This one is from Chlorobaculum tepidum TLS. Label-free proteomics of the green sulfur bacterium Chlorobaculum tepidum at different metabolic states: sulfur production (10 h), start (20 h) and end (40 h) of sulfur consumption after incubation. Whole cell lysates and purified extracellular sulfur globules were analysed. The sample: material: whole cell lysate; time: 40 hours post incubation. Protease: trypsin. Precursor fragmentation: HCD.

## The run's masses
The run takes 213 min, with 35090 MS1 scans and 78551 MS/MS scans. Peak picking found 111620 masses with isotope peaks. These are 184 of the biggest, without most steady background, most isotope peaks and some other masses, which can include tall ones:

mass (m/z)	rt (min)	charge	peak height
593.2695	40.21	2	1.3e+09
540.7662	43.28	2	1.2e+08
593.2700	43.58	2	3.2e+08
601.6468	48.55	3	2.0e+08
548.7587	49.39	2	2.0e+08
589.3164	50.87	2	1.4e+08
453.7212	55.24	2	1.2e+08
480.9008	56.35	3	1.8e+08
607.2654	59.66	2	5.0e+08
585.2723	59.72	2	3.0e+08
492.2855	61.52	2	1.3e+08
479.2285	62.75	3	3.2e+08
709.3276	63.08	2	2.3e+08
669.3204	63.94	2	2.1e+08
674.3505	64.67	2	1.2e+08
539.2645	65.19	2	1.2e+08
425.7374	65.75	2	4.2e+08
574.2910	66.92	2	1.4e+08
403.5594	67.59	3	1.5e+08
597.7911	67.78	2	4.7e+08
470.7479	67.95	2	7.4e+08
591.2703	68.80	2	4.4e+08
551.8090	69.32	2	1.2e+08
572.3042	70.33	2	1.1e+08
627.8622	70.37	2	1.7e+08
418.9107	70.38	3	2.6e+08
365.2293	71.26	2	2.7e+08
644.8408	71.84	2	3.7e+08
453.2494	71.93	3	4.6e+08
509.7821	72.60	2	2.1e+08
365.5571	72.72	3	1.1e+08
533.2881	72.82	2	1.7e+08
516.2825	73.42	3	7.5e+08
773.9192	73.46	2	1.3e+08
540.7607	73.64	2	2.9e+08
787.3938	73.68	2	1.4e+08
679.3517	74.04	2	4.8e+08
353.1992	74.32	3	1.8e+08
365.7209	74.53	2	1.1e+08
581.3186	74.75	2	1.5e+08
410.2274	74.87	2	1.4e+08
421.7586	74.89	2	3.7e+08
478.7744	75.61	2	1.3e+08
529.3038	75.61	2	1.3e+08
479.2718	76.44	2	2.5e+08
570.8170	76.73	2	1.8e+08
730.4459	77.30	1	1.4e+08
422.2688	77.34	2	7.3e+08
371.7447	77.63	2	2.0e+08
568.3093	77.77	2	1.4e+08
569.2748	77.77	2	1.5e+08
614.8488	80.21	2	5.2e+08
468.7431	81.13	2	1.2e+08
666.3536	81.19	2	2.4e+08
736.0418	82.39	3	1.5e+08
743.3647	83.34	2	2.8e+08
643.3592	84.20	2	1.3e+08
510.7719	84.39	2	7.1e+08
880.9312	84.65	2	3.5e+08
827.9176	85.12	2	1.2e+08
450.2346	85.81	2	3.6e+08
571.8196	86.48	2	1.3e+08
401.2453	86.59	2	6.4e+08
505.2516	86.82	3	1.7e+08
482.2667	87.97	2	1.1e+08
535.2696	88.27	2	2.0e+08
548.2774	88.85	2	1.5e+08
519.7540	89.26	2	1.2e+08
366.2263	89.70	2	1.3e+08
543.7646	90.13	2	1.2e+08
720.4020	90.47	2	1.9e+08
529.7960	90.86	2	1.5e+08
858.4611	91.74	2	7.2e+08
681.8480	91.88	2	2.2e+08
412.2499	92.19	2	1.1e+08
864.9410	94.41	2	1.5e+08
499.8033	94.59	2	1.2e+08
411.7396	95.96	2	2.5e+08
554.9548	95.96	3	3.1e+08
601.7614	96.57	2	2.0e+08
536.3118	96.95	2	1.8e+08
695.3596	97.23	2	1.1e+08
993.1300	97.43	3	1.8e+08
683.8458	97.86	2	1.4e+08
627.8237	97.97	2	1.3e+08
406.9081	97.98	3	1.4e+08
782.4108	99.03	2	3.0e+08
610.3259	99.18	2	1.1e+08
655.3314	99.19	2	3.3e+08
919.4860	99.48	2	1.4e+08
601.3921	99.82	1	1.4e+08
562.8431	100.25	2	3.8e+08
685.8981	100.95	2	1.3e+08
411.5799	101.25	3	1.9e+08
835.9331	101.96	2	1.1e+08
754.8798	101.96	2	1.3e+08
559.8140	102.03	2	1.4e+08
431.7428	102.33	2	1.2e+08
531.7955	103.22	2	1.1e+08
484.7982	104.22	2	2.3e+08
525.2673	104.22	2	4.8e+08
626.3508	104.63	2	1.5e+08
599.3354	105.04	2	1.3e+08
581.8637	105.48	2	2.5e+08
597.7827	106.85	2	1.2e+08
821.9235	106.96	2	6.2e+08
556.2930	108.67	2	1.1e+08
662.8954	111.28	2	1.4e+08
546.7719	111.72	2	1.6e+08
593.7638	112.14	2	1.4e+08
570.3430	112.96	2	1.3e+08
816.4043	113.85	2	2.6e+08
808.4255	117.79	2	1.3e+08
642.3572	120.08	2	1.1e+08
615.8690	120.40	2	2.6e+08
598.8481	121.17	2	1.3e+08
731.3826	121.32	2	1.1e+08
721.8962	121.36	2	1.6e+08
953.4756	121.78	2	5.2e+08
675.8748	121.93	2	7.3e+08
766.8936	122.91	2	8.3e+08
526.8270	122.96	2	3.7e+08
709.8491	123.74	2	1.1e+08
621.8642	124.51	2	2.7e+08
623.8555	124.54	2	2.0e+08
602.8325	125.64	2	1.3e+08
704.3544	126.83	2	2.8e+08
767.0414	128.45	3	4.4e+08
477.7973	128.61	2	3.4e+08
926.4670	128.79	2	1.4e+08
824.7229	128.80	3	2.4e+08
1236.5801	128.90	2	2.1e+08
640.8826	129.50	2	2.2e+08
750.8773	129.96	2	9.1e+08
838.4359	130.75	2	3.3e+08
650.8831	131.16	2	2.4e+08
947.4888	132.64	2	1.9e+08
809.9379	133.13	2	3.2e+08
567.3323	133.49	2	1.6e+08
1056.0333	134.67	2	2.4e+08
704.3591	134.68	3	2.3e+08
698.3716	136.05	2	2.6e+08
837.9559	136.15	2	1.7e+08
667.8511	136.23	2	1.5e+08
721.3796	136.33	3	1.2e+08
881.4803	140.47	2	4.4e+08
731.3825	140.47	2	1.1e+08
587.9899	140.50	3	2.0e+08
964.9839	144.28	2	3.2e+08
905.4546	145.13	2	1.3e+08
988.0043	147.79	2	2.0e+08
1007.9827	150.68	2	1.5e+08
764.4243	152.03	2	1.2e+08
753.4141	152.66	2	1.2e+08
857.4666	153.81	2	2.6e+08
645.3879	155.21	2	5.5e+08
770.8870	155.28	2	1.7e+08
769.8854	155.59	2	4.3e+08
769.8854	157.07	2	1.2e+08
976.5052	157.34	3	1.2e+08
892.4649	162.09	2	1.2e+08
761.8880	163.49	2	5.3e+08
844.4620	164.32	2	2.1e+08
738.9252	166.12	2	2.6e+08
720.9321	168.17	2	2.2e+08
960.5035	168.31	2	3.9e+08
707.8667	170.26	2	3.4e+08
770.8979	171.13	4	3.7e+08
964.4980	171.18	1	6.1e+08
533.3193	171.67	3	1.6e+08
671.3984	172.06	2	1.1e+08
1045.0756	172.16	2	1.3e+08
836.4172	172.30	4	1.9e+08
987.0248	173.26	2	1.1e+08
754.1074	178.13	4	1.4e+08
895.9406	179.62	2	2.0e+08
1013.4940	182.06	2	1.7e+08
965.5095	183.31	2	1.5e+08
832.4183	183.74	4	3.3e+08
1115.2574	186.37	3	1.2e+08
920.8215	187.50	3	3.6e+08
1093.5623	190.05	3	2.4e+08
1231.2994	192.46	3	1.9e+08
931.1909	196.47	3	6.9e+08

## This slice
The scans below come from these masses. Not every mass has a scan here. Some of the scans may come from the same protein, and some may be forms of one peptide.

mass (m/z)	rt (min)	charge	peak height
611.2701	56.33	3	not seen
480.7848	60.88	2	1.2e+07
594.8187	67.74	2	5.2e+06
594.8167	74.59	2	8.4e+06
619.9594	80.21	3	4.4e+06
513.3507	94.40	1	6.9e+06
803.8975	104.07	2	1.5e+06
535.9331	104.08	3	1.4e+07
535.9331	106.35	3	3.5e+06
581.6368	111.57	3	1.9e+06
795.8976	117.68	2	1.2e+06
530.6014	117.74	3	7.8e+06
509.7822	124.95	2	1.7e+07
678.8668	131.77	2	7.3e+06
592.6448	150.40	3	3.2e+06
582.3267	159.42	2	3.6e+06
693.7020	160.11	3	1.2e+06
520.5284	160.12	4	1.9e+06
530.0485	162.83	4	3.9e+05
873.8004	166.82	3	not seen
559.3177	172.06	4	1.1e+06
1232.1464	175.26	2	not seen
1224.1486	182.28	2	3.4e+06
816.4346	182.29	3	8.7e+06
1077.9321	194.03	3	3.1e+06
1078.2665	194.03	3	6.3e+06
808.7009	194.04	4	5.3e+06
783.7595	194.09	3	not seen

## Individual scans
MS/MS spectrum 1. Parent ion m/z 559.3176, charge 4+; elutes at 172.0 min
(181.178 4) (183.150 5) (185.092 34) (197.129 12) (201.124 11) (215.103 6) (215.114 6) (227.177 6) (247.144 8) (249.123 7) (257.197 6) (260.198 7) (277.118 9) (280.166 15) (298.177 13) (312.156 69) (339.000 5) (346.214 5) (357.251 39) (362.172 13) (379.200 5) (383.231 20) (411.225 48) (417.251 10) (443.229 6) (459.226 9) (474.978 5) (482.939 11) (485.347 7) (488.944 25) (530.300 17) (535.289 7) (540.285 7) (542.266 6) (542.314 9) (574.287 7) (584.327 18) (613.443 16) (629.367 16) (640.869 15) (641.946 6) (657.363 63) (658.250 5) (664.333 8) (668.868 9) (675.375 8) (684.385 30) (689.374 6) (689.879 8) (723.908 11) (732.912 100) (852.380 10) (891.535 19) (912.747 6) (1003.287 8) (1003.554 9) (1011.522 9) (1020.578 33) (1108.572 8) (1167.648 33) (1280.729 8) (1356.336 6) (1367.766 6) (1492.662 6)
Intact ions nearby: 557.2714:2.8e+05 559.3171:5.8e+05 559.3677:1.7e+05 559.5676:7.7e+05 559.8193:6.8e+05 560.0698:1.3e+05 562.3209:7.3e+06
Candidate sequences:
  PVDVFVIPSIFEYDKKPLK, 0.99
Assignments: 185.09 is internal PS | 197.13 is b2 | 201.12 is internal SI | 215.10 is internal VD | 247.14 is internal VF | 249.12 is internal FE-CO | 257.20 is internal KK | 260.20 is y2 | 277.12 is internal FE | 280.17 is internal IPS-H2O | 298.18 is internal IPS | 312.16 is b3 | 346.21 is internal VFV | 357.25 is y3 | 362.17 is internal DVF | 383.23 is a4 | 411.23 is b4 | 485.35 is y4 | 488.94 is y12+++ | 535.29 is internal YDKK | 540.29 is b5-H2O | 574.29 is internal PSIFE | 584.33 is y9++ | 613.44 is y5 | 629.37 is a6 | 640.87 is y10++ | 657.36 is b6 | 675.38 is y11-H2O++ | 684.39 is y11++ | 723.91 is y12-H2O++ | 732.91 is y12++ | 891.54 is y7 | 1003.55 is y8-NH3 | 1020.58 is y8 | 1167.65 is y9 | 1280.73 is y10 | 1367.77 is y11

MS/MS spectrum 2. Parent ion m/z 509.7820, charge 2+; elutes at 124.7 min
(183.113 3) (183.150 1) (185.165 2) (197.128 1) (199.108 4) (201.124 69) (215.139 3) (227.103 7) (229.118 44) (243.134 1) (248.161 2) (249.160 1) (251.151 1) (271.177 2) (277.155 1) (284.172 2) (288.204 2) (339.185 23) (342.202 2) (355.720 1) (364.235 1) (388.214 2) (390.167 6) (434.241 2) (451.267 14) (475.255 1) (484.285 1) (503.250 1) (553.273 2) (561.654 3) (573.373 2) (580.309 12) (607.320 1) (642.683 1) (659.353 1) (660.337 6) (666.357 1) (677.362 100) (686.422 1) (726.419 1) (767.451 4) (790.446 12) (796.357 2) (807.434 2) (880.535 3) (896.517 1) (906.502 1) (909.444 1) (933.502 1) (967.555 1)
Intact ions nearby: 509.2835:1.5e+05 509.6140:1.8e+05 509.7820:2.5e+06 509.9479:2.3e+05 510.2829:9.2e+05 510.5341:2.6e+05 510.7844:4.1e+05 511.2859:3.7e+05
Candidate sequences:
  DLLPEYLR, 0.99
Assignments: 199.11 is internal PE-CO | 201.12 is a2 | 227.10 is internal PE | 229.12 is b2 | 249.16 is internal YL-CO | 271.18 is y2-NH3 | 277.16 is internal YL | 288.20 is y2 | 339.19 is y5++ | 342.20 is b3 | 390.17 is internal PEY | 434.24 is y3-NH3 | 451.27 is y3 | 503.25 is internal LPEY | 580.31 is y4 | 659.35 is y5-H2O | 660.34 is y5-NH3 | 677.36 is y5 | 790.45 is y6

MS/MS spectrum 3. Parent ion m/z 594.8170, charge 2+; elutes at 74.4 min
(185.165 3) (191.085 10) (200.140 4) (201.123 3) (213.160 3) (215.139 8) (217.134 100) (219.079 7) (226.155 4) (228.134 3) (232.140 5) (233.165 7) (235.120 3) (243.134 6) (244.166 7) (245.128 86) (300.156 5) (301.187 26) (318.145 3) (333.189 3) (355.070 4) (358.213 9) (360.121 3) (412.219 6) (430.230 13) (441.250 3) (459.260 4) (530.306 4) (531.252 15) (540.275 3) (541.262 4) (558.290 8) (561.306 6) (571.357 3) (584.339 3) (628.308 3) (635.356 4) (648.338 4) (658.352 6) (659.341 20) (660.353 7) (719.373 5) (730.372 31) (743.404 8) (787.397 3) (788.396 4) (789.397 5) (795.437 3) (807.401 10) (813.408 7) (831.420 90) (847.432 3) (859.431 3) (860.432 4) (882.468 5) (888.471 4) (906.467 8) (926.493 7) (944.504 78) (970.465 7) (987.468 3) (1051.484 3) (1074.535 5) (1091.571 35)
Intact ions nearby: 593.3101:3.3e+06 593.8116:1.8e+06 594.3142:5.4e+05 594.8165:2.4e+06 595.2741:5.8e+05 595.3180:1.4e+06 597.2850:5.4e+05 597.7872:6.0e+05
Candidate sequences:
  ELVQASPVM[+15.9949]AK, 0.90
Assignments: 200.14 is y2-H2O | 201.12 is y2-NH3 | 215.14 is a2 | 243.13 is b2 | 301.19 is y3-CH4SO | 561.31 is y5 | 584.34 is y6-CH4SO | 648.34 is y6 | 719.37 is y7 | 847.43 is y8

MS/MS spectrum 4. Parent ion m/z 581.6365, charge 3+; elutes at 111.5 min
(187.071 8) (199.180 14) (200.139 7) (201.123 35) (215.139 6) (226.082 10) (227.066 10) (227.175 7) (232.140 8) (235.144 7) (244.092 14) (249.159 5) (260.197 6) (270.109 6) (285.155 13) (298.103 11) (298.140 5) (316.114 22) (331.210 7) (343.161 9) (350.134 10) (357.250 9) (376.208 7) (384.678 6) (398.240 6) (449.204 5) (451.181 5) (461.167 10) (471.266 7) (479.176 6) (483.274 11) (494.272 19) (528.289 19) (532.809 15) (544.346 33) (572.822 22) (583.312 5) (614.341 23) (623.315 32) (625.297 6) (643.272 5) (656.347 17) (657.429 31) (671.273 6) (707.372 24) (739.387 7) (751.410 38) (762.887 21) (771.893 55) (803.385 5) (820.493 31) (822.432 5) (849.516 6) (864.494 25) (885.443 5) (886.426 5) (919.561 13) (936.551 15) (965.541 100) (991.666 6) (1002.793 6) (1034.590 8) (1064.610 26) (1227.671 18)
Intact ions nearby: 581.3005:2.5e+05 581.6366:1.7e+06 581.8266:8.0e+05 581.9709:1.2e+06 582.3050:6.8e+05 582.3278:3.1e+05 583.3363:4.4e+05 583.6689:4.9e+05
Candidate sequences:
  TVEGEYVTLKEYVGR, 0.99
Assignments: 187.07 is internal EG | 201.12 is b2 | 215.14 is internal TL | 232.14 is y2 | 298.10 is internal EGE-H2O | 316.11 is internal EGE | 331.21 is y3 | 350.13 is internal GEY | 376.21 is y6++ | 449.20 is internal GEYV | 479.18 is internal EGEY | 483.27 is y8++ | 494.27 is y4 | 532.81 is y9++ | 614.34 is y10++ | 623.32 is y5 | 707.37 is y12++ | 751.41 is y6 | 762.89 is y13-H2O++ | 771.89 is y13++ | 864.49 is y7 | 965.54 is y8 | 1064.61 is y9 | 1227.67 is y10

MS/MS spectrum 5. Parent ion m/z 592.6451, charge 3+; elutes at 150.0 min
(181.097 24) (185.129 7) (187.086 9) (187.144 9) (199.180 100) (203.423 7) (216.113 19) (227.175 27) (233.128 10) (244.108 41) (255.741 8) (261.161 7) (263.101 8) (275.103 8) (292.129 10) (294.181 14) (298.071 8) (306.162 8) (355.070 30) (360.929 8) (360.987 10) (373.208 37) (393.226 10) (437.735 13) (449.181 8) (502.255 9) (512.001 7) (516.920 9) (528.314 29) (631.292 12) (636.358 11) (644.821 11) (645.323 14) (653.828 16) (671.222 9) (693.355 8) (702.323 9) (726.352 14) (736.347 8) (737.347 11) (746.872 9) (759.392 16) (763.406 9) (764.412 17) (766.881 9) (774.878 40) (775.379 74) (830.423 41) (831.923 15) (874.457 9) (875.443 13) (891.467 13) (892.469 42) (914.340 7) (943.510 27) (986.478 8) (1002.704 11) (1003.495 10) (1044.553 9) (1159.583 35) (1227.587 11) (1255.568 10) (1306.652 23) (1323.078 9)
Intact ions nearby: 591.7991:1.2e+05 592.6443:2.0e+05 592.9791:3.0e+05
Candidate sequences:
  LLGWFDTIAKEEPEK, 0.99
Assignments: 185.13 is internal IA | 199.18 is a2 | 216.11 is internal GW-CO | 227.18 is b2 | 244.11 is internal GW | 263.10 is internal FD | 373.21 is y3 | 449.18 is internal WFD | 502.26 is y4 | 631.29 is y5 | 644.82 is y11-H2O++ | 645.32 is y11-NH3++ | 653.83 is y11++ | 693.36 is b12-H2O++ | 746.87 is y12++ | 759.39 is y6 | 775.38 is y13++ | 830.42 is y7 | 831.92 is y14++ | 943.51 is y8 | 1044.55 is y9 | 1159.58 is y10 | 1306.65 is y11

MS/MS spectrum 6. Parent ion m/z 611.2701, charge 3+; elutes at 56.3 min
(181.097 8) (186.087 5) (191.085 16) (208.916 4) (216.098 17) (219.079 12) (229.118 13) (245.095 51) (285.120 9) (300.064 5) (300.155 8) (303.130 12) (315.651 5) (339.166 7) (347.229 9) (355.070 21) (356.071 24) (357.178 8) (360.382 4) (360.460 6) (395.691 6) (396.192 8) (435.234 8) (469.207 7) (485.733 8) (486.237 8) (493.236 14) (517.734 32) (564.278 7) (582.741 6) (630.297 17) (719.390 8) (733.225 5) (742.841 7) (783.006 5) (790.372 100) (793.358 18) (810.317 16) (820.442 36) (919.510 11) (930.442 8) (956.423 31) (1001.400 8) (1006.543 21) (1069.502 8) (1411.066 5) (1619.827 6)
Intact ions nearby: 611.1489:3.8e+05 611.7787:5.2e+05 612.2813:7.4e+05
Candidate sequences:
  M[+15.9949]AEGQTEIYYHSGSSR, 0.90
Assignments: 191.09 is a2 | 219.08 is b2 | 315.65 is y6++ | 493.24 is y5 | 630.30 is y6 | 742.84 is y13++ | 793.36 is y7 | 956.42 is y8 | 1069.50 is y9

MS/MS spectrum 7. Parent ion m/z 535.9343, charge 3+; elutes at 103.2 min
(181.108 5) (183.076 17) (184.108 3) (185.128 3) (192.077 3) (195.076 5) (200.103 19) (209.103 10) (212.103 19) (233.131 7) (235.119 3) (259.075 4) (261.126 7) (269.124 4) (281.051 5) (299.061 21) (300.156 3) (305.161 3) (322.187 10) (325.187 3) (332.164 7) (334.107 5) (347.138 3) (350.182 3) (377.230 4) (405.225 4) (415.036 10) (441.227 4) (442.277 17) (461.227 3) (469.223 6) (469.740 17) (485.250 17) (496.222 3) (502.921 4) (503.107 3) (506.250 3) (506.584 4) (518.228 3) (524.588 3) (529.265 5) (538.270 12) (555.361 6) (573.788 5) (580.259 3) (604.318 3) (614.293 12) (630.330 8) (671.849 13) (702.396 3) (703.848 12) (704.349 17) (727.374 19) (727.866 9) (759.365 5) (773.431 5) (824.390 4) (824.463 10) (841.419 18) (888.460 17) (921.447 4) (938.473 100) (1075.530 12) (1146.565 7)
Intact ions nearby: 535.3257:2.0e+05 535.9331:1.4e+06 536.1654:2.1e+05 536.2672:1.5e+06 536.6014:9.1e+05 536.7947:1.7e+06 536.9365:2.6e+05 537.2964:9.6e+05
Candidate sequences:
  AQM[+15.9949]LAHPNLEYFR, 0.99
Assignments: 181.11 is internal AH-CO | 183.08 is b2-NH3 | 184.11 is internal PN-CO | 200.10 is b2 | 209.10 is internal AH | 212.10 is internal PN | 233.13 is internal M[+15.9949]L-CO | 235.12 is internal HP | 261.13 is internal M[+15.9949]L | 305.16 is y2-NH3 | 322.19 is y2 | 325.19 is internal PNL | 332.16 is internal M[+15.9949]LA | 347.14 is b3 | 461.23 is y7-NH3++ | 469.22 is internal M[+15.9949]LAH | 469.74 is y7++ | 485.25 is y3 | 529.27 is y8-H2O++ | 538.27 is y8++ | 573.79 is y9++ | 604.32 is b6-CH4SO | 614.29 is y4 | 630.33 is y10++ | 671.85 is y11-CH4SO++ | 703.85 is y11++ | 704.35 is y11++ isotope | 727.37 is y5 | 759.37 is y12-NH3++ | 824.39 is y6-NH3 | 841.42 is y6 | 921.45 is y7-NH3 | 938.47 is y7 | 1075.53 is y8 | 1146.57 is y9
Probably mixed in: AIDAM[+15.9949]IPIGR, 2+, precursor 536.80. Ions: 185.13 is b2 | 300.16 is b3 | 442.28 is y4 | 518.23 is b5 | 555.36 is y5 | 702.40 is y6 | 773.43 is y7 | 888.46 is y8

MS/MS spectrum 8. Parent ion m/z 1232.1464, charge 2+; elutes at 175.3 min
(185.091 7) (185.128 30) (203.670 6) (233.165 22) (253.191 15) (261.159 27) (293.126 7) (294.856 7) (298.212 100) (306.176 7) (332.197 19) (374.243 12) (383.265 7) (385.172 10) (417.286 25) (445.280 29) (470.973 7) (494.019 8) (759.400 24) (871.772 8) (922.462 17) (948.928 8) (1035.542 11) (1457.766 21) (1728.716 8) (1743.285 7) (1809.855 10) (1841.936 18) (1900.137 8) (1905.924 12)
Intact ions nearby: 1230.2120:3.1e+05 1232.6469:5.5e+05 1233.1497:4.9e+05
Candidate sequences:
  ALLFIPSEAPM[+15.9949]ELLYNQGALEK, 0.90
Assignments: 185.09 is internal PS | 185.13 is b2 | 233.17 is internal LF-CO | 261.16 is internal LF | 298.21 is b3 | 374.24 is internal LLF | 385.17 is internal PSEA | 417.29 is a4 | 445.28 is b4 | 759.40 is y7 | 922.46 is y8 | 1035.54 is y9 | 1457.77 is y13-CH4SO | 1841.94 is y17-CH4SO | 1905.92 is y17

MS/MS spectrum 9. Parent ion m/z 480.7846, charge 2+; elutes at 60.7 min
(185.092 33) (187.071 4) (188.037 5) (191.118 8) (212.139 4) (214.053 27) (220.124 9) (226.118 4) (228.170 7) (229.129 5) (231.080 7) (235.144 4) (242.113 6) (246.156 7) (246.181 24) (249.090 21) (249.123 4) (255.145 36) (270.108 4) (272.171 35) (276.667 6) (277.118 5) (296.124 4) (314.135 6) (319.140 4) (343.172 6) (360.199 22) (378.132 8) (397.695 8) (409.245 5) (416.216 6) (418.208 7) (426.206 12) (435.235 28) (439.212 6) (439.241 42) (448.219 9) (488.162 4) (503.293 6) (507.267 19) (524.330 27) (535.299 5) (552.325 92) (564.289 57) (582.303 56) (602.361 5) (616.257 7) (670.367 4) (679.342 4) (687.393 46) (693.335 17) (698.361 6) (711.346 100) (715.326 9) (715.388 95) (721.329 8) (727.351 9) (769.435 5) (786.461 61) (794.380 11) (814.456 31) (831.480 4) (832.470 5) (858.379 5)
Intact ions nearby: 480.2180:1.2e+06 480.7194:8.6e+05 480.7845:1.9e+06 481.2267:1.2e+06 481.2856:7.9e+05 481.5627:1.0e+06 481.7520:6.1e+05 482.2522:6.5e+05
Candidate sequences:
  RGPQLYVK, 0.98
Assignments: 220.12 is b4++ | 228.17 is y2-H2O | 246.18 is y2 | 276.67 is b5++ | 409.25 is y3 | 439.24 is b4 | 524.33 is a5 | 535.30 is b5-NH3 | 552.33 is b5 | 687.39 is a6 | 698.36 is b6-NH3 | 715.39 is b6 | 786.46 is a7 | 814.46 is b7
Probably mixed in: TM[+15.9949]EFYPR, 2+, precursor 480.22. Ions: 249.09 is b2 | 272.17 is y2 | 378.13 is b3 | 435.24 is y3 | 582.30 is y4 | 711.35 is y5 | 858.38 is y6

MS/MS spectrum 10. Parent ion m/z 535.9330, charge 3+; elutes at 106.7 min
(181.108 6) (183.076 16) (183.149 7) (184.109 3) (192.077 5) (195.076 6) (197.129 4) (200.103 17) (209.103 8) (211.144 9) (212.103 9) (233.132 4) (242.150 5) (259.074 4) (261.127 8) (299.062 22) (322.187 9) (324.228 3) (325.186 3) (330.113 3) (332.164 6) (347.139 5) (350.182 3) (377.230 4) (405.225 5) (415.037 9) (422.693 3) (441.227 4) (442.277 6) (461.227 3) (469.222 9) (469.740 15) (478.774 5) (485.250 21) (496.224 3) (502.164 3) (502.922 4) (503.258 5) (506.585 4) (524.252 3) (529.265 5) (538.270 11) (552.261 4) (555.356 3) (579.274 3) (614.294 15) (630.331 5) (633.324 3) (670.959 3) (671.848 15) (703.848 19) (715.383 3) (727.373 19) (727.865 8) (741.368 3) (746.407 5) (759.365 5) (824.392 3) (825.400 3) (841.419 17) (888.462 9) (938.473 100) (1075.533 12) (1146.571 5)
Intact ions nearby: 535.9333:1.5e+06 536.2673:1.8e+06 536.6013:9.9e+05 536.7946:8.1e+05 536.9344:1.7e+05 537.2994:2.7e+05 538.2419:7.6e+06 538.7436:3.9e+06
The same precursor as scan 7, but 3 min later. The peaks in common include scan 7's y6, y7, y7++, y8, y8++, y9, y10++ and y11++.
Candidate sequences:
  AQM[+15.9949]LAHPNLEYFR, 0.99
Assignments: 181.11 is internal AH-CO | 183.08 is b2-NH3 | 184.11 is internal PN-CO | 200.10 is b2 | 209.10 is internal AH | 212.10 is internal PN | 233.13 is internal M[+15.9949]L-CO | 261.13 is internal M[+15.9949]L | 322.19 is y2 | 325.19 is internal PNL | 330.11 is b3-NH3 | 332.16 is internal M[+15.9949]LA | 347.14 is b3 | 461.23 is y7-NH3++ | 469.22 is internal M[+15.9949]LAH | 469.74 is y7++ | 485.25 is y3 | 529.27 is y8-H2O++ | 538.27 is y8++ | 614.29 is y4 | 630.33 is y10++ | 671.85 is y11-CH4SO++ | 703.85 is y11++ | 727.37 is y5 | 759.37 is y12-NH3++ | 824.39 is y6-NH3 | 825.40 is y6-NH3 isotope | 841.42 is y6 | 938.47 is y7 | 1075.53 is y8 | 1146.57 is y9

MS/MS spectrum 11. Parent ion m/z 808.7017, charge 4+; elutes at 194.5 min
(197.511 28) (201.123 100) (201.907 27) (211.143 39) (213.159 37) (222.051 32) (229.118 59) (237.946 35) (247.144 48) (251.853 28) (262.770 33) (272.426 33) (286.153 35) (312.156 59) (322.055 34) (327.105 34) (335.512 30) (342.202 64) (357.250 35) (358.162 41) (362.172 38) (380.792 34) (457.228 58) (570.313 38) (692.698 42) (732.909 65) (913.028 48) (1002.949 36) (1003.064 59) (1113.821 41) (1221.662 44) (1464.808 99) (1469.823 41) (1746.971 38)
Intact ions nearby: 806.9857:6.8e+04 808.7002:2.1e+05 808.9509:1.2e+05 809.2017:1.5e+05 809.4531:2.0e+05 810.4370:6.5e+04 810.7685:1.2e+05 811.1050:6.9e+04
Candidate sequences:
  DIEVLLLSDPVDVFVIPSIFEYDKKPLK, 0.60
Assignments: 201.12 is a2 | 229.12 is b2 | 312.16 is internal DPV | 342.20 is internal IEV | 357.25 is y3 | 358.16 is b3 | 362.17 is internal DVF | 457.23 is b4 | 570.31 is b5 | 732.91 is y12++ | 1464.81 is y12

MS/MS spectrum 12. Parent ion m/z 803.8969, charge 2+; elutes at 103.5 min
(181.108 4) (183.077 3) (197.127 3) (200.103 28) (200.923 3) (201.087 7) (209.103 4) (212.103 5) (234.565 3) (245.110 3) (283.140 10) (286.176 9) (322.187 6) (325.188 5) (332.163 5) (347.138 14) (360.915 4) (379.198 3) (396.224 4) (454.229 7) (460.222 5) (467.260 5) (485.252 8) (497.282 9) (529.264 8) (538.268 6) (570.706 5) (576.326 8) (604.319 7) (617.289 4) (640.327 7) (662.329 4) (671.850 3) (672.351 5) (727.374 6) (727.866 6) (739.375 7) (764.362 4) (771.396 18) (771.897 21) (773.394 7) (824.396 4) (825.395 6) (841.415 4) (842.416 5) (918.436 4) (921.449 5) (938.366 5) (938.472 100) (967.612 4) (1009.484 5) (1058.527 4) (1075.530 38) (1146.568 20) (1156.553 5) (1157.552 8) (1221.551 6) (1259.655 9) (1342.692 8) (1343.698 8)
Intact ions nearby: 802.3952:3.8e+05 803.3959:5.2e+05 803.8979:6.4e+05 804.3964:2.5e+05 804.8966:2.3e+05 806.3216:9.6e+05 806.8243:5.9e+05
Candidate sequences:
  AQM[+15.9949]LAHPNLEYFR as its M+1 isotope, 0.99
Assignments: 181.11 is internal AH-CO | 183.08 is b2-NH3 | 200.10 is b2 | 209.10 is internal AH | 212.10 is internal PN | 283.14 is b3-CH4SO | 322.19 is y2 | 325.19 is internal PNL | 332.16 is internal M[+15.9949]LA | 347.14 is b3 | 396.22 is b4-CH4SO | 454.23 is internal PNLE | 460.22 is b4 | 467.26 is b5-CH4SO | 485.25 is y3 | 529.26 is y8-H2O++ | 538.27 is y8++ | 604.32 is b6-CH4SO | 617.29 is internal PNLEY | 727.37 is y5 | 764.36 is internal PNLEYF | 771.40 is parent-CH4SO++ | 771.90 is parent-CH4SO++ isotope | 824.40 is y6-NH3 | 825.40 is y6-NH3 isotope | 841.42 is y6 | 842.42 is y6 isotope | 921.45 is y7-NH3 | 938.47 is y7 | 1075.53 is y8 | 1146.57 is y9 | 1259.66 is y10 | 1342.69 is y11-CH4SO | 1343.70 is y11-CH4SO isotope

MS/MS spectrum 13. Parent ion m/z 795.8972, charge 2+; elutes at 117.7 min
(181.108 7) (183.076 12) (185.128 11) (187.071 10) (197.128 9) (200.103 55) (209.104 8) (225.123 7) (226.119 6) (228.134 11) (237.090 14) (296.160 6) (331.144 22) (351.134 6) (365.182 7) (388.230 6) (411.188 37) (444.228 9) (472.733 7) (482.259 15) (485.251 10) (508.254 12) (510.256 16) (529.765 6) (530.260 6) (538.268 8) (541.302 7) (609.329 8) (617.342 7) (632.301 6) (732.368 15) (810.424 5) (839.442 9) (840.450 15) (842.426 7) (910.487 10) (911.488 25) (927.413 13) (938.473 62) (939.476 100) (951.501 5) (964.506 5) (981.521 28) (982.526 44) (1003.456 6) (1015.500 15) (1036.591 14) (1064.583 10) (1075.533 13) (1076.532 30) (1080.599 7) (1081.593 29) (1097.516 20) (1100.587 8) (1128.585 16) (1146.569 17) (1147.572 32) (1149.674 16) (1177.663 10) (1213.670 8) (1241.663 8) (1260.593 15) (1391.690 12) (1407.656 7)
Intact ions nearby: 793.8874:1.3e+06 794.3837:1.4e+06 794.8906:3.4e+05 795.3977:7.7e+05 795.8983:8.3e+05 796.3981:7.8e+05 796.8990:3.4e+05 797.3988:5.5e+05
Candidate sequences:
  AQMLAHPNLEYFR as its M+1 isotope, 0.99
Assignments: 183.08 is b2-NH3 | 200.10 is b2 | 331.14 is b3 | 444.23 is b4 | 485.25 is y3 | 538.27 is y8++ | 938.47 is y7 | 939.48 is y7 isotope | 1075.53 is y8 | 1076.53 is y8 isotope | 1146.57 is y9 | 1147.57 is y9 isotope

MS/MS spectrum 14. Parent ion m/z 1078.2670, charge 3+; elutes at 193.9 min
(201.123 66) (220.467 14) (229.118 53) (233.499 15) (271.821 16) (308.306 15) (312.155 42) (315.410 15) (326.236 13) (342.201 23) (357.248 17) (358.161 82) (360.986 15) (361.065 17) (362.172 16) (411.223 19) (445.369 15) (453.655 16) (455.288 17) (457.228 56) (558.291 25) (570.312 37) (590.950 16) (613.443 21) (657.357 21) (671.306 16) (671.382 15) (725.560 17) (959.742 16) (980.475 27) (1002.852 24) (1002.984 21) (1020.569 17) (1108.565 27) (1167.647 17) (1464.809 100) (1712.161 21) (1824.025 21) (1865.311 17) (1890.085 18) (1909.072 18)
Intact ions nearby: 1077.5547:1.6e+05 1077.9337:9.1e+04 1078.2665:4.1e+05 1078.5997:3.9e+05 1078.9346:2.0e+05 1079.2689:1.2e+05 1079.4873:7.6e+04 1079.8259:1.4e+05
Candidate sequences:
  DIEVLLLSDPVDVFVIPSIFEYDKKPLK as its M+1 isotope, 0.90
Assignments: 201.12 is a2 | 229.12 is b2 | 312.16 is internal DPV | 342.20 is internal IEV | 357.25 is y3 | 358.16 is b3 | 362.17 is internal DVF | 411.22 is internal PVDV | 455.29 is internal IEVL | 457.23 is b4 | 558.29 is internal PVDVF | 570.31 is b5 | 613.44 is y5 | 657.36 is internal PVDVFV | 1020.57 is y8 | 1167.65 is y9 | 1464.81 is y12 | 1824.03 is y15

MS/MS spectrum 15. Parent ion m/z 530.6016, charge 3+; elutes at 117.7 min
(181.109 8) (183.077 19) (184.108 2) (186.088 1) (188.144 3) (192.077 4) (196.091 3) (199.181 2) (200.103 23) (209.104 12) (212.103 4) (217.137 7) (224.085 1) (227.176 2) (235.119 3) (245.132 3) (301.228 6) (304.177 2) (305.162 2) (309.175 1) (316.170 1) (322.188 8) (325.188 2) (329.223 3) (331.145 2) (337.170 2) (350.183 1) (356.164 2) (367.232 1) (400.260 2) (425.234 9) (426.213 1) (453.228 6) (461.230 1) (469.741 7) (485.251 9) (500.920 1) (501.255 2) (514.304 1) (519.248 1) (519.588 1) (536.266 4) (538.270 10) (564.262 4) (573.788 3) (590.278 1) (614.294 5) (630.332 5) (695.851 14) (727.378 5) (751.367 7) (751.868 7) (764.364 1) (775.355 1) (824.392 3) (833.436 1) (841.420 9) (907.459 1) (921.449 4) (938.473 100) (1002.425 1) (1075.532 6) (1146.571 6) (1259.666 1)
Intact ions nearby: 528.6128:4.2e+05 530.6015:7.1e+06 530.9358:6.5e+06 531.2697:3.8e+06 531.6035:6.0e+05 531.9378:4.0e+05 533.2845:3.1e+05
Relative to scan 10, the neutral mass is about 15.99 Da lighter. Recurring here: scan 10's y5, y6, y7, y7++, y8, y8++, y9 and y10++. Moved by the same mass, divided by the ion's charge: scan 10's b3 to 331.15, y11++ to 695.85.
Candidate sequences:
  AQMLAHPNLEYFR, 0.99
Assignments: 181.11 is internal AH-CO | 183.08 is b2-NH3 | 184.11 is internal PN-CO | 200.10 is b2 | 209.10 is internal AH | 212.10 is internal PN | 217.14 is internal ML-CO | 235.12 is internal HP | 245.13 is internal ML | 304.18 is y2-H2O | 305.16 is y2-NH3 | 316.17 is internal MLA | 322.19 is y2 | 325.19 is internal PNL | 331.15 is b3 | 426.21 is b4-H2O | 453.23 is internal MLAH | 461.23 is y7-NH3++ | 469.74 is y7++ | 485.25 is y3 | 538.27 is y8++ | 573.79 is y9++ | 614.29 is y4 | 630.33 is y10++ | 695.85 is y11++ | 727.38 is y5 | 751.37 is y12-NH3++ | 751.87 is y12-NH3++ isotope | 764.36 is internal PNLEYF | 824.39 is y6-NH3 | 841.42 is y6 | 921.45 is y7-NH3 | 938.47 is y7 | 1075.53 is y8 | 1146.57 is y9 | 1259.67 is y10

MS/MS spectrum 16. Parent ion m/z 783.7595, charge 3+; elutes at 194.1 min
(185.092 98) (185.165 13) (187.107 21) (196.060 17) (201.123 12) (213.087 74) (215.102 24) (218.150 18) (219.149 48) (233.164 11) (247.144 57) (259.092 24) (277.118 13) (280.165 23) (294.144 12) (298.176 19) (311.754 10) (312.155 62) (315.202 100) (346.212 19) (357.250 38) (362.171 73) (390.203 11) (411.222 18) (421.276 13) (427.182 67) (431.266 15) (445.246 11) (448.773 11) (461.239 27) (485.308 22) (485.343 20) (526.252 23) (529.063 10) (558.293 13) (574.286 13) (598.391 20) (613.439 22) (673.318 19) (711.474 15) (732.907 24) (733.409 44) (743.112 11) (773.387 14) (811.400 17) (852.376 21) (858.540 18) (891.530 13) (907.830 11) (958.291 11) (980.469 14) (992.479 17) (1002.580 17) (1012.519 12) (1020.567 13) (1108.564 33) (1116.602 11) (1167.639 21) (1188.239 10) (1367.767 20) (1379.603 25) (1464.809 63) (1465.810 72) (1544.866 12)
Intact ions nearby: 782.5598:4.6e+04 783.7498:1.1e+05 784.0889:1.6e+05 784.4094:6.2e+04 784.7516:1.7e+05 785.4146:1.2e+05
Compared with scan 1, the neutral mass is about 115.02 Da heavier. Shared peaks include scan 1's y3, y4, y5, y7, y8, y9, y11 and y12++. Moved by the same mass: scan 1's b3 to 427.18 (b4 here), b4 to 526.25 (b5 here).
Candidate sequences:
  DPVDVFVIPSIFEYDKKPLK, 0.99
Assignments: 185.09 is a2 | 213.09 is b2 | 280.17 is internal IPS-H2O | 294.14 is b3-H2O | 298.18 is internal IPS | 312.16 is b3 | 346.21 is internal VFV | 357.25 is y3 | 362.17 is internal DVF | 390.20 is internal IFE | 411.22 is internal PVDV | 427.18 is b4 | 445.25 is internal PSIF | 461.24 is internal VDVF | 485.34 is y4 | 526.25 is b5 | 558.29 is internal PVDVF | 574.29 is internal PSIFE | 613.44 is y5 | 673.32 is b6 | 732.91 is y12++ | 891.53 is y7 | 1020.57 is y8 | 1167.64 is y9 | 1367.77 is y11 | 1464.81 is y12 | 1465.81 is y12 isotope

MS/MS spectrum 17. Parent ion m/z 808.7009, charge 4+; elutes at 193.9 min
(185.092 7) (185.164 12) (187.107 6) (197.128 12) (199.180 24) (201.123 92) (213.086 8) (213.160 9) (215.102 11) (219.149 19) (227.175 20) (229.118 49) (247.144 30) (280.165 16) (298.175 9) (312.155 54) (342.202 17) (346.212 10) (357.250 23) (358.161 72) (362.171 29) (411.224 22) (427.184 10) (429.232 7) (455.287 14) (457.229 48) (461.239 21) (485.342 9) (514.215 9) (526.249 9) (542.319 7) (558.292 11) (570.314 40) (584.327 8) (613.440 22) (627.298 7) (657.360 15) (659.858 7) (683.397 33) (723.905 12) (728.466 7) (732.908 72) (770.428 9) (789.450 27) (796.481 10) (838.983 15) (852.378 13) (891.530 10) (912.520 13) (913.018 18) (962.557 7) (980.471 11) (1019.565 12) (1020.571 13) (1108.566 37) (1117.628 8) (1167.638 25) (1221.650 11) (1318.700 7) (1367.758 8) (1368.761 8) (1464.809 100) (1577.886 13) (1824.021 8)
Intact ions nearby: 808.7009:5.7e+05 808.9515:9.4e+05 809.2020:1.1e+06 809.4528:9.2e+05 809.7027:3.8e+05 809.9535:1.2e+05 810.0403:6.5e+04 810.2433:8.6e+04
Compared with scan 16, this peptide measures about 882.52 Da heavier. Shared peaks include that scan's y4, y5, y7, y8, y9, y11, y12 and y12++.
Candidate sequences:
  DIEVLLLSDPVDVFVIPSIFEYDKKPLK, 0.99
Assignments: 185.09 is internal PS | 185.16 is internal VL-CO | 187.11 is internal VD-CO | 197.13 is internal PV | 199.18 is internal LL-CO | 201.12 is a2 | 213.09 is internal DP | 213.16 is internal VL | 215.10 is internal VD | 219.15 is internal VF-CO | 227.18 is internal LL | 229.12 is b2 | 247.14 is internal VF | 280.17 is internal IPS-H2O | 298.18 is internal IPS | 312.16 is internal DPV | 342.20 is internal IEV | 346.21 is internal VFV | 357.25 is y3 | 358.16 is b3 | 362.17 is internal DVF | 411.22 is internal PVDV | 427.18 is internal DPVD | 429.23 is a4 | 455.29 is internal IEVL | 457.23 is b4 | 461.24 is internal VDVF | 485.34 is y4 | 542.32 is a5 | 558.29 is internal PVDVF | 570.31 is b5 | 584.33 is y9++ | 613.44 is y5 | 657.36 is internal PVDVFV | 683.40 is b6 | 723.91 is y12-H2O++ | 728.47 is y6 | 732.91 is y12++ | 789.45 is y13++ | 796.48 is b7 | 838.98 is y14++ | 891.53 is y7 | 912.52 is y15++ | 913.02 is y15++ isotope | 1019.57 is y17++ | 1020.57 is y8 | 1117.63 is y19++ | 1167.64 is y9 | 1367.76 is y11 | 1368.76 is y11 isotope | 1464.81 is y12 | 1577.89 is y13 | 1824.02 is y15

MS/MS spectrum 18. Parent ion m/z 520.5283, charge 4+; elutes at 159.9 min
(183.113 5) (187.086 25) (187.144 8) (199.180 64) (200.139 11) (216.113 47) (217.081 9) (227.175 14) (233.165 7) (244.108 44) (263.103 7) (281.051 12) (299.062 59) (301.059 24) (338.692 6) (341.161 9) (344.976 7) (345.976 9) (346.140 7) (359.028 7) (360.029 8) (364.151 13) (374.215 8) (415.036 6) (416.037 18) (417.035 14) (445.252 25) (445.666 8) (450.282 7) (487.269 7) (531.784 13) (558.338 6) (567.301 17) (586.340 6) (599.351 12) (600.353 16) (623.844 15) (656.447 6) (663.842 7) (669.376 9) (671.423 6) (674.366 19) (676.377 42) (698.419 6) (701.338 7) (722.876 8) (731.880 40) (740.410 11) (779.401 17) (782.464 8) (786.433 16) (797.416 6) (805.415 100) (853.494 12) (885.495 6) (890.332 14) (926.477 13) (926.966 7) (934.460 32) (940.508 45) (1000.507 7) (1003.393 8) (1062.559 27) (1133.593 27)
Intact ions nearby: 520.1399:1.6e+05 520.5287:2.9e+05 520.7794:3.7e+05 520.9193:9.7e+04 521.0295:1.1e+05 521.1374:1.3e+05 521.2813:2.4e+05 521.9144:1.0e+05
Against scan 5, this peptide measures about 303.17 Da heavier. Recurring here: that scan's b2. Moved by the same mass: scan 5's y3 to 676.38 (y5 here), y4 to 805.42 (y6 here), y5 to 934.46 (y7 here), y6 to 1062.56 (y8 here), y7 to 1133.59 (y9 here).
Candidate sequences:
  LLGWFDTIAKEEPEKFR, 0.99
Assignments: 199.18 is a2 | 200.14 is internal AK | 216.11 is internal GW-CO | 217.08 is internal DT | 227.18 is b2 | 244.11 is internal GW | 263.10 is internal FD | 338.69 is y5++ | 346.14 is internal FDT-H2O | 364.15 is internal FDT | 450.28 is y3 | 531.78 is y8++ | 567.30 is y9++ | 623.84 is y10++ | 674.37 is y11++ | 676.38 is y5 | 722.88 is y12-H2O++ | 731.88 is y12++ | 805.42 is y6 | 926.97 is y15++ | 934.46 is y7 | 1062.56 is y8 | 1133.59 is y9

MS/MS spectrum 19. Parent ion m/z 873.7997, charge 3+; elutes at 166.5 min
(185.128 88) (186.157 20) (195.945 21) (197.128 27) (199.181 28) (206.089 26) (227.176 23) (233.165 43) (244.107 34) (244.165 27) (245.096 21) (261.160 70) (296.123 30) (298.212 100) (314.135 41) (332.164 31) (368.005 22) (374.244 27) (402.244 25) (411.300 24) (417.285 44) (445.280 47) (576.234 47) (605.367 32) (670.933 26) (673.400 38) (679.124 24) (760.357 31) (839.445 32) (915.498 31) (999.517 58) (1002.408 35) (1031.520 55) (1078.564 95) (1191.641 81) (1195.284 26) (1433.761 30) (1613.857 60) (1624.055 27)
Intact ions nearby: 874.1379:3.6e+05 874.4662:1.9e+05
Relative to scan 8, the neutral mass is about 156.10 Da heavier. The peaks in common include scan 8's b2, b3 and b4. Shifted by that mass: that scan's y7 to 915.50 (y8 here), y8 to 1078.56 (y9 here), y9 to 1191.64 (y10 here).
Candidate sequences:
  ALLFIPSEAPM[+15.9949]ELLYNQGALEKR, 0.90
Assignments: 185.13 is b2 | 296.12 is internal PSE-H2O | 298.21 is b3 | 314.14 is internal PSE | 374.24 is internal LLF | 417.29 is a4 | 445.28 is b4 | 673.40 is y6 | 839.45 is y14++ | 915.50 is y8 | 999.52 is y18-CH4SO++ | 1031.52 is y18++ | 1078.56 is y9 | 1191.64 is y10 | 1433.76 is y12 | 1613.86 is y14-CH4SO

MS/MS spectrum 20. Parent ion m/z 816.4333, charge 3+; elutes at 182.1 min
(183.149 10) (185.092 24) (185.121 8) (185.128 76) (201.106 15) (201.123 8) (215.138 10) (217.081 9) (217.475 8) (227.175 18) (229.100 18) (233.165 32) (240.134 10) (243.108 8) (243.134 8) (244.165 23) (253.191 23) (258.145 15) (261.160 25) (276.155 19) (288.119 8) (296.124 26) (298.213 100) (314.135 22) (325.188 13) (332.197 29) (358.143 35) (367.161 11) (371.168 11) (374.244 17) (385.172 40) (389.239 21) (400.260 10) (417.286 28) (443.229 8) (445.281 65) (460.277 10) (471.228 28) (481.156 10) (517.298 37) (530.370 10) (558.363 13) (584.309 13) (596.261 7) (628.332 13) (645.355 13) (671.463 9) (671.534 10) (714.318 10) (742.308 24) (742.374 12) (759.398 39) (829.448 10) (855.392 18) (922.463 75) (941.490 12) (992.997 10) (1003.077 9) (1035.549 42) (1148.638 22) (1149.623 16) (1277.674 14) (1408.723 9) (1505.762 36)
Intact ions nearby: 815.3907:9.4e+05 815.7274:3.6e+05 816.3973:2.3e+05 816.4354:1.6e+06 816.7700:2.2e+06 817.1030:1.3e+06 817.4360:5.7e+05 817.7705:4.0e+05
Relative to scan 8, the neutral mass is about 16.00 Da lighter. Shared peaks include that scan's b2, b3, b4, y7, y8 and y9.
Candidate sequences:
  ALLFIPSEAPMELLYNQGALEK, 0.99
Assignments: 185.09 is internal PS | 185.13 is b2 | 201.11 is internal PM-CO | 215.14 is internal EL-CO | 217.08 is internal SE | 227.18 is internal LL | 229.10 is internal PM | 233.17 is internal LF-CO | 243.11 is internal NQ | 243.13 is internal EL | 258.15 is y2-H2O | 261.16 is internal LF | 276.16 is y2 | 288.12 is internal SEA | 296.12 is internal PSE-H2O | 298.21 is b3 | 314.14 is internal PSE | 358.14 is internal PME | 371.17 is internal NQGA | 374.24 is internal LLF | 385.17 is internal PSEA | 389.24 is y3 | 417.29 is a4 | 445.28 is b4 | 460.28 is y4 | 471.23 is internal PMEL | 517.30 is y5 | 530.37 is a5 | 558.36 is b5 | 584.31 is internal PMELL | 628.33 is y6-NH3 | 645.36 is y6 | 742.37 is y7-NH3 | 759.40 is y7 | 922.46 is y8 | 993.00 is y18-H2O++ | 1035.55 is y9 | 1148.64 is y10 | 1277.67 is y11 | 1408.72 is y12 | 1505.76 is y13

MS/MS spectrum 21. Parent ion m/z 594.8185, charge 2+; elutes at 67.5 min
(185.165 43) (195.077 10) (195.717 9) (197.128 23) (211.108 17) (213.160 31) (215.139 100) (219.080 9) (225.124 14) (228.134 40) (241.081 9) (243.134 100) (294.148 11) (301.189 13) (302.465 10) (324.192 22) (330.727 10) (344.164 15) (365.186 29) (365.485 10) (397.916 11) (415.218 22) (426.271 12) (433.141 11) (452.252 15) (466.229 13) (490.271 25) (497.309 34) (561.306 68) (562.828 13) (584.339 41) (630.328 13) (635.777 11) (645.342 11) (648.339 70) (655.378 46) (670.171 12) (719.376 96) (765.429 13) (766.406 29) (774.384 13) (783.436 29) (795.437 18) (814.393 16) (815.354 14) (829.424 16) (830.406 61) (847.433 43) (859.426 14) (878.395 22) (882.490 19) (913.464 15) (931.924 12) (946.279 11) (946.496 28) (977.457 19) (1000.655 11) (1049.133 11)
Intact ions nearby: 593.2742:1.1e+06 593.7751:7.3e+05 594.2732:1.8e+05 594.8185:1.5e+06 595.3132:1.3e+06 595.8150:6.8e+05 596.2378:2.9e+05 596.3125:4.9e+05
Same precursor as scan 3, but 7 min earlier. Recurring here: scan 3's b2, y5, y6, y7 and y8.
Candidate sequences:
  ELVQASPVM[+15.9949]AK, 0.99
Assignments: 185.17 is internal LV-CO | 197.13 is internal PV | 213.16 is internal LV | 215.14 is a2 | 219.08 is internal M[+15.9949]A | 225.12 is b2-H2O | 228.13 is internal VQ | 243.13 is b2 | 301.19 is y3-CH4SO | 324.19 is b3-H2O | 344.16 is internal PVM[+15.9949] | 365.19 is y3 | 415.22 is y8-H2O++ | 452.25 is b4-H2O | 497.31 is y5-CH4SO | 561.31 is y5 | 584.34 is y6-CH4SO | 630.33 is y6-H2O | 648.34 is y6 | 655.38 is y7-CH4SO | 719.38 is y7 | 783.44 is y8-CH4SO | 829.42 is y8-H2O | 830.41 is y8-NH3 | 847.43 is y8 | 946.50 is y9

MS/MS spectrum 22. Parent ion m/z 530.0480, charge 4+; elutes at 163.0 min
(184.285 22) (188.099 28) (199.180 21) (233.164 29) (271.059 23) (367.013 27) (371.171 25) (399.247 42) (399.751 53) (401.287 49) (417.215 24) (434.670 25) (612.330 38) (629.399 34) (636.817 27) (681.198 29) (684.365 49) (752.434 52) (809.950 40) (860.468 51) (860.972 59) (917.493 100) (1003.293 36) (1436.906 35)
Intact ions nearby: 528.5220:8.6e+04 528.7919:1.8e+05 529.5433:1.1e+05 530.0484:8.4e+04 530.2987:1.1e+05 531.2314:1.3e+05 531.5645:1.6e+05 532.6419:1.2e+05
Candidate sequences:
  IGLNTDFTNRDKLIDLLR, 0.90
Assignments: 401.29 is y3 | 629.40 is y5 | 752.43 is y12++ | 809.95 is y13++ | 860.47 is y14++ | 860.97 is y14++ isotope | 917.49 is y15++

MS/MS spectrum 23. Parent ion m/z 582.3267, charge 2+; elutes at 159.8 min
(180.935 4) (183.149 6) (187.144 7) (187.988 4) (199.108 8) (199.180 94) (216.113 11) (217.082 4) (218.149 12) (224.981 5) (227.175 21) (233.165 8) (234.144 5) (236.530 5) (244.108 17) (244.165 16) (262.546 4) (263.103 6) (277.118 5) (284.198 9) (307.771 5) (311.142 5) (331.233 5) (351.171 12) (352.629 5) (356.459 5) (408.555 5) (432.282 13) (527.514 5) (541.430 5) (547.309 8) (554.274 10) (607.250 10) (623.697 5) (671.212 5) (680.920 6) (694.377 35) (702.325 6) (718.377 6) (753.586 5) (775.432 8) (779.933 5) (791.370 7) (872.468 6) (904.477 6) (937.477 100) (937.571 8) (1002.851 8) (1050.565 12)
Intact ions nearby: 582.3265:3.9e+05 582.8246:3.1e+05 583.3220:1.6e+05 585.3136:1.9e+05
Against scan 5, this peptide measures about 612.27 Da lighter. Shared peaks include that scan's b2. Moved by the same mass: that scan's y7 to 218.15 (y2 here), y8 to 331.23 (y3 here), y9 to 432.28 (y4 here), y10 to 547.31 (y5 here), y11 to 694.38 (y6 here).
Candidate sequences:
  LLGWFDTIAK, 0.99
Assignments: 199.18 is a2 | 216.11 is internal GW-CO | 217.08 is internal DT | 218.15 is y2 | 227.18 is b2 | 244.11 is internal GW | 263.10 is internal FD | 284.20 is b3 | 331.23 is y3 | 432.28 is y4 | 547.31 is y5 | 694.38 is y6 | 937.48 is y8 | 1050.57 is y9

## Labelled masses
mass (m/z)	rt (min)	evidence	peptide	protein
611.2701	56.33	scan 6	M[+15.9949]AEGQTEIYYHSGSSR	htpG
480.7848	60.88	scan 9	RGPQLYVK	htpG
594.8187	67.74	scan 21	ELVQASPVM[+15.9949]AK	htpG
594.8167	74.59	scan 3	ELVQASPVM[+15.9949]AK	htpG
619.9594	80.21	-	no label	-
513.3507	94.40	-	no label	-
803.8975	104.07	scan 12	AQM[+15.9949]LAHPNLEYFR as its M+1 isotope	htpG
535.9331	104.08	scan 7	AQM[+15.9949]LAHPNLEYFR	htpG
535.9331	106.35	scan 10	AQM[+15.9949]LAHPNLEYFR	htpG
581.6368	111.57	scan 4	TVEGEYVTLKEYVGR	htpG
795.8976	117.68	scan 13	AQMLAHPNLEYFR as its M+1 isotope	htpG
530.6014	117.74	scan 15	AQMLAHPNLEYFR	htpG
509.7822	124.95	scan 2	DLLPEYLR	htpG
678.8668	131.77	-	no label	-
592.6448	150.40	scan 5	LLGWFDTIAKEEPEK	htpG
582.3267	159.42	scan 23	LLGWFDTIAK	htpG
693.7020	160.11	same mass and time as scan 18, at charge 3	LLGWFDTIAKEEPEKFR	htpG
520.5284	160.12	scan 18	LLGWFDTIAKEEPEKFR	htpG
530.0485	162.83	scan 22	IGLNTDFTNRDKLIDLLR	htpG
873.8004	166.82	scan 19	ALLFIPSEAPM[+15.9949]ELLYNQGALEKR	htpG
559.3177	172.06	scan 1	PVDVFVIPSIFEYDKKPLK	htpG
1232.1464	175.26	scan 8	ALLFIPSEAPM[+15.9949]ELLYNQGALEK	htpG
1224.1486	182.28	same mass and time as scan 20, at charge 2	ALLFIPSEAPMELLYNQGALEK	htpG
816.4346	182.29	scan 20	ALLFIPSEAPMELLYNQGALEK	htpG
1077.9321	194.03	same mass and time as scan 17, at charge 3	DIEVLLLSDPVDVFVIPSIFEYDKKPLK	htpG
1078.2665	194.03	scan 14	DIEVLLLSDPVDVFVIPSIFEYDKKPLK as its M+1 isotope	htpG
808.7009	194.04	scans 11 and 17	DIEVLLLSDPVDVFVIPSIFEYDKKPLK	htpG
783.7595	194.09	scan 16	DPVDVFVIPSIFEYDKKPLK	htpG

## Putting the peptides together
- Scans 1, 2, 3, 4, 5, 6, 7, 8, 9, 10, 12, 13, 14, 15, 16, 17, 18, 19, 20, 21, 22 and 23: 15 peptides of Chaperone protein HtpG (htpG, Q8KE61). These scans cover residues 272-301, 311-318, 336-346, 355-371, 383-400, 406-449 and 452-479 of its 629 residues. Scan 11 may belong here too.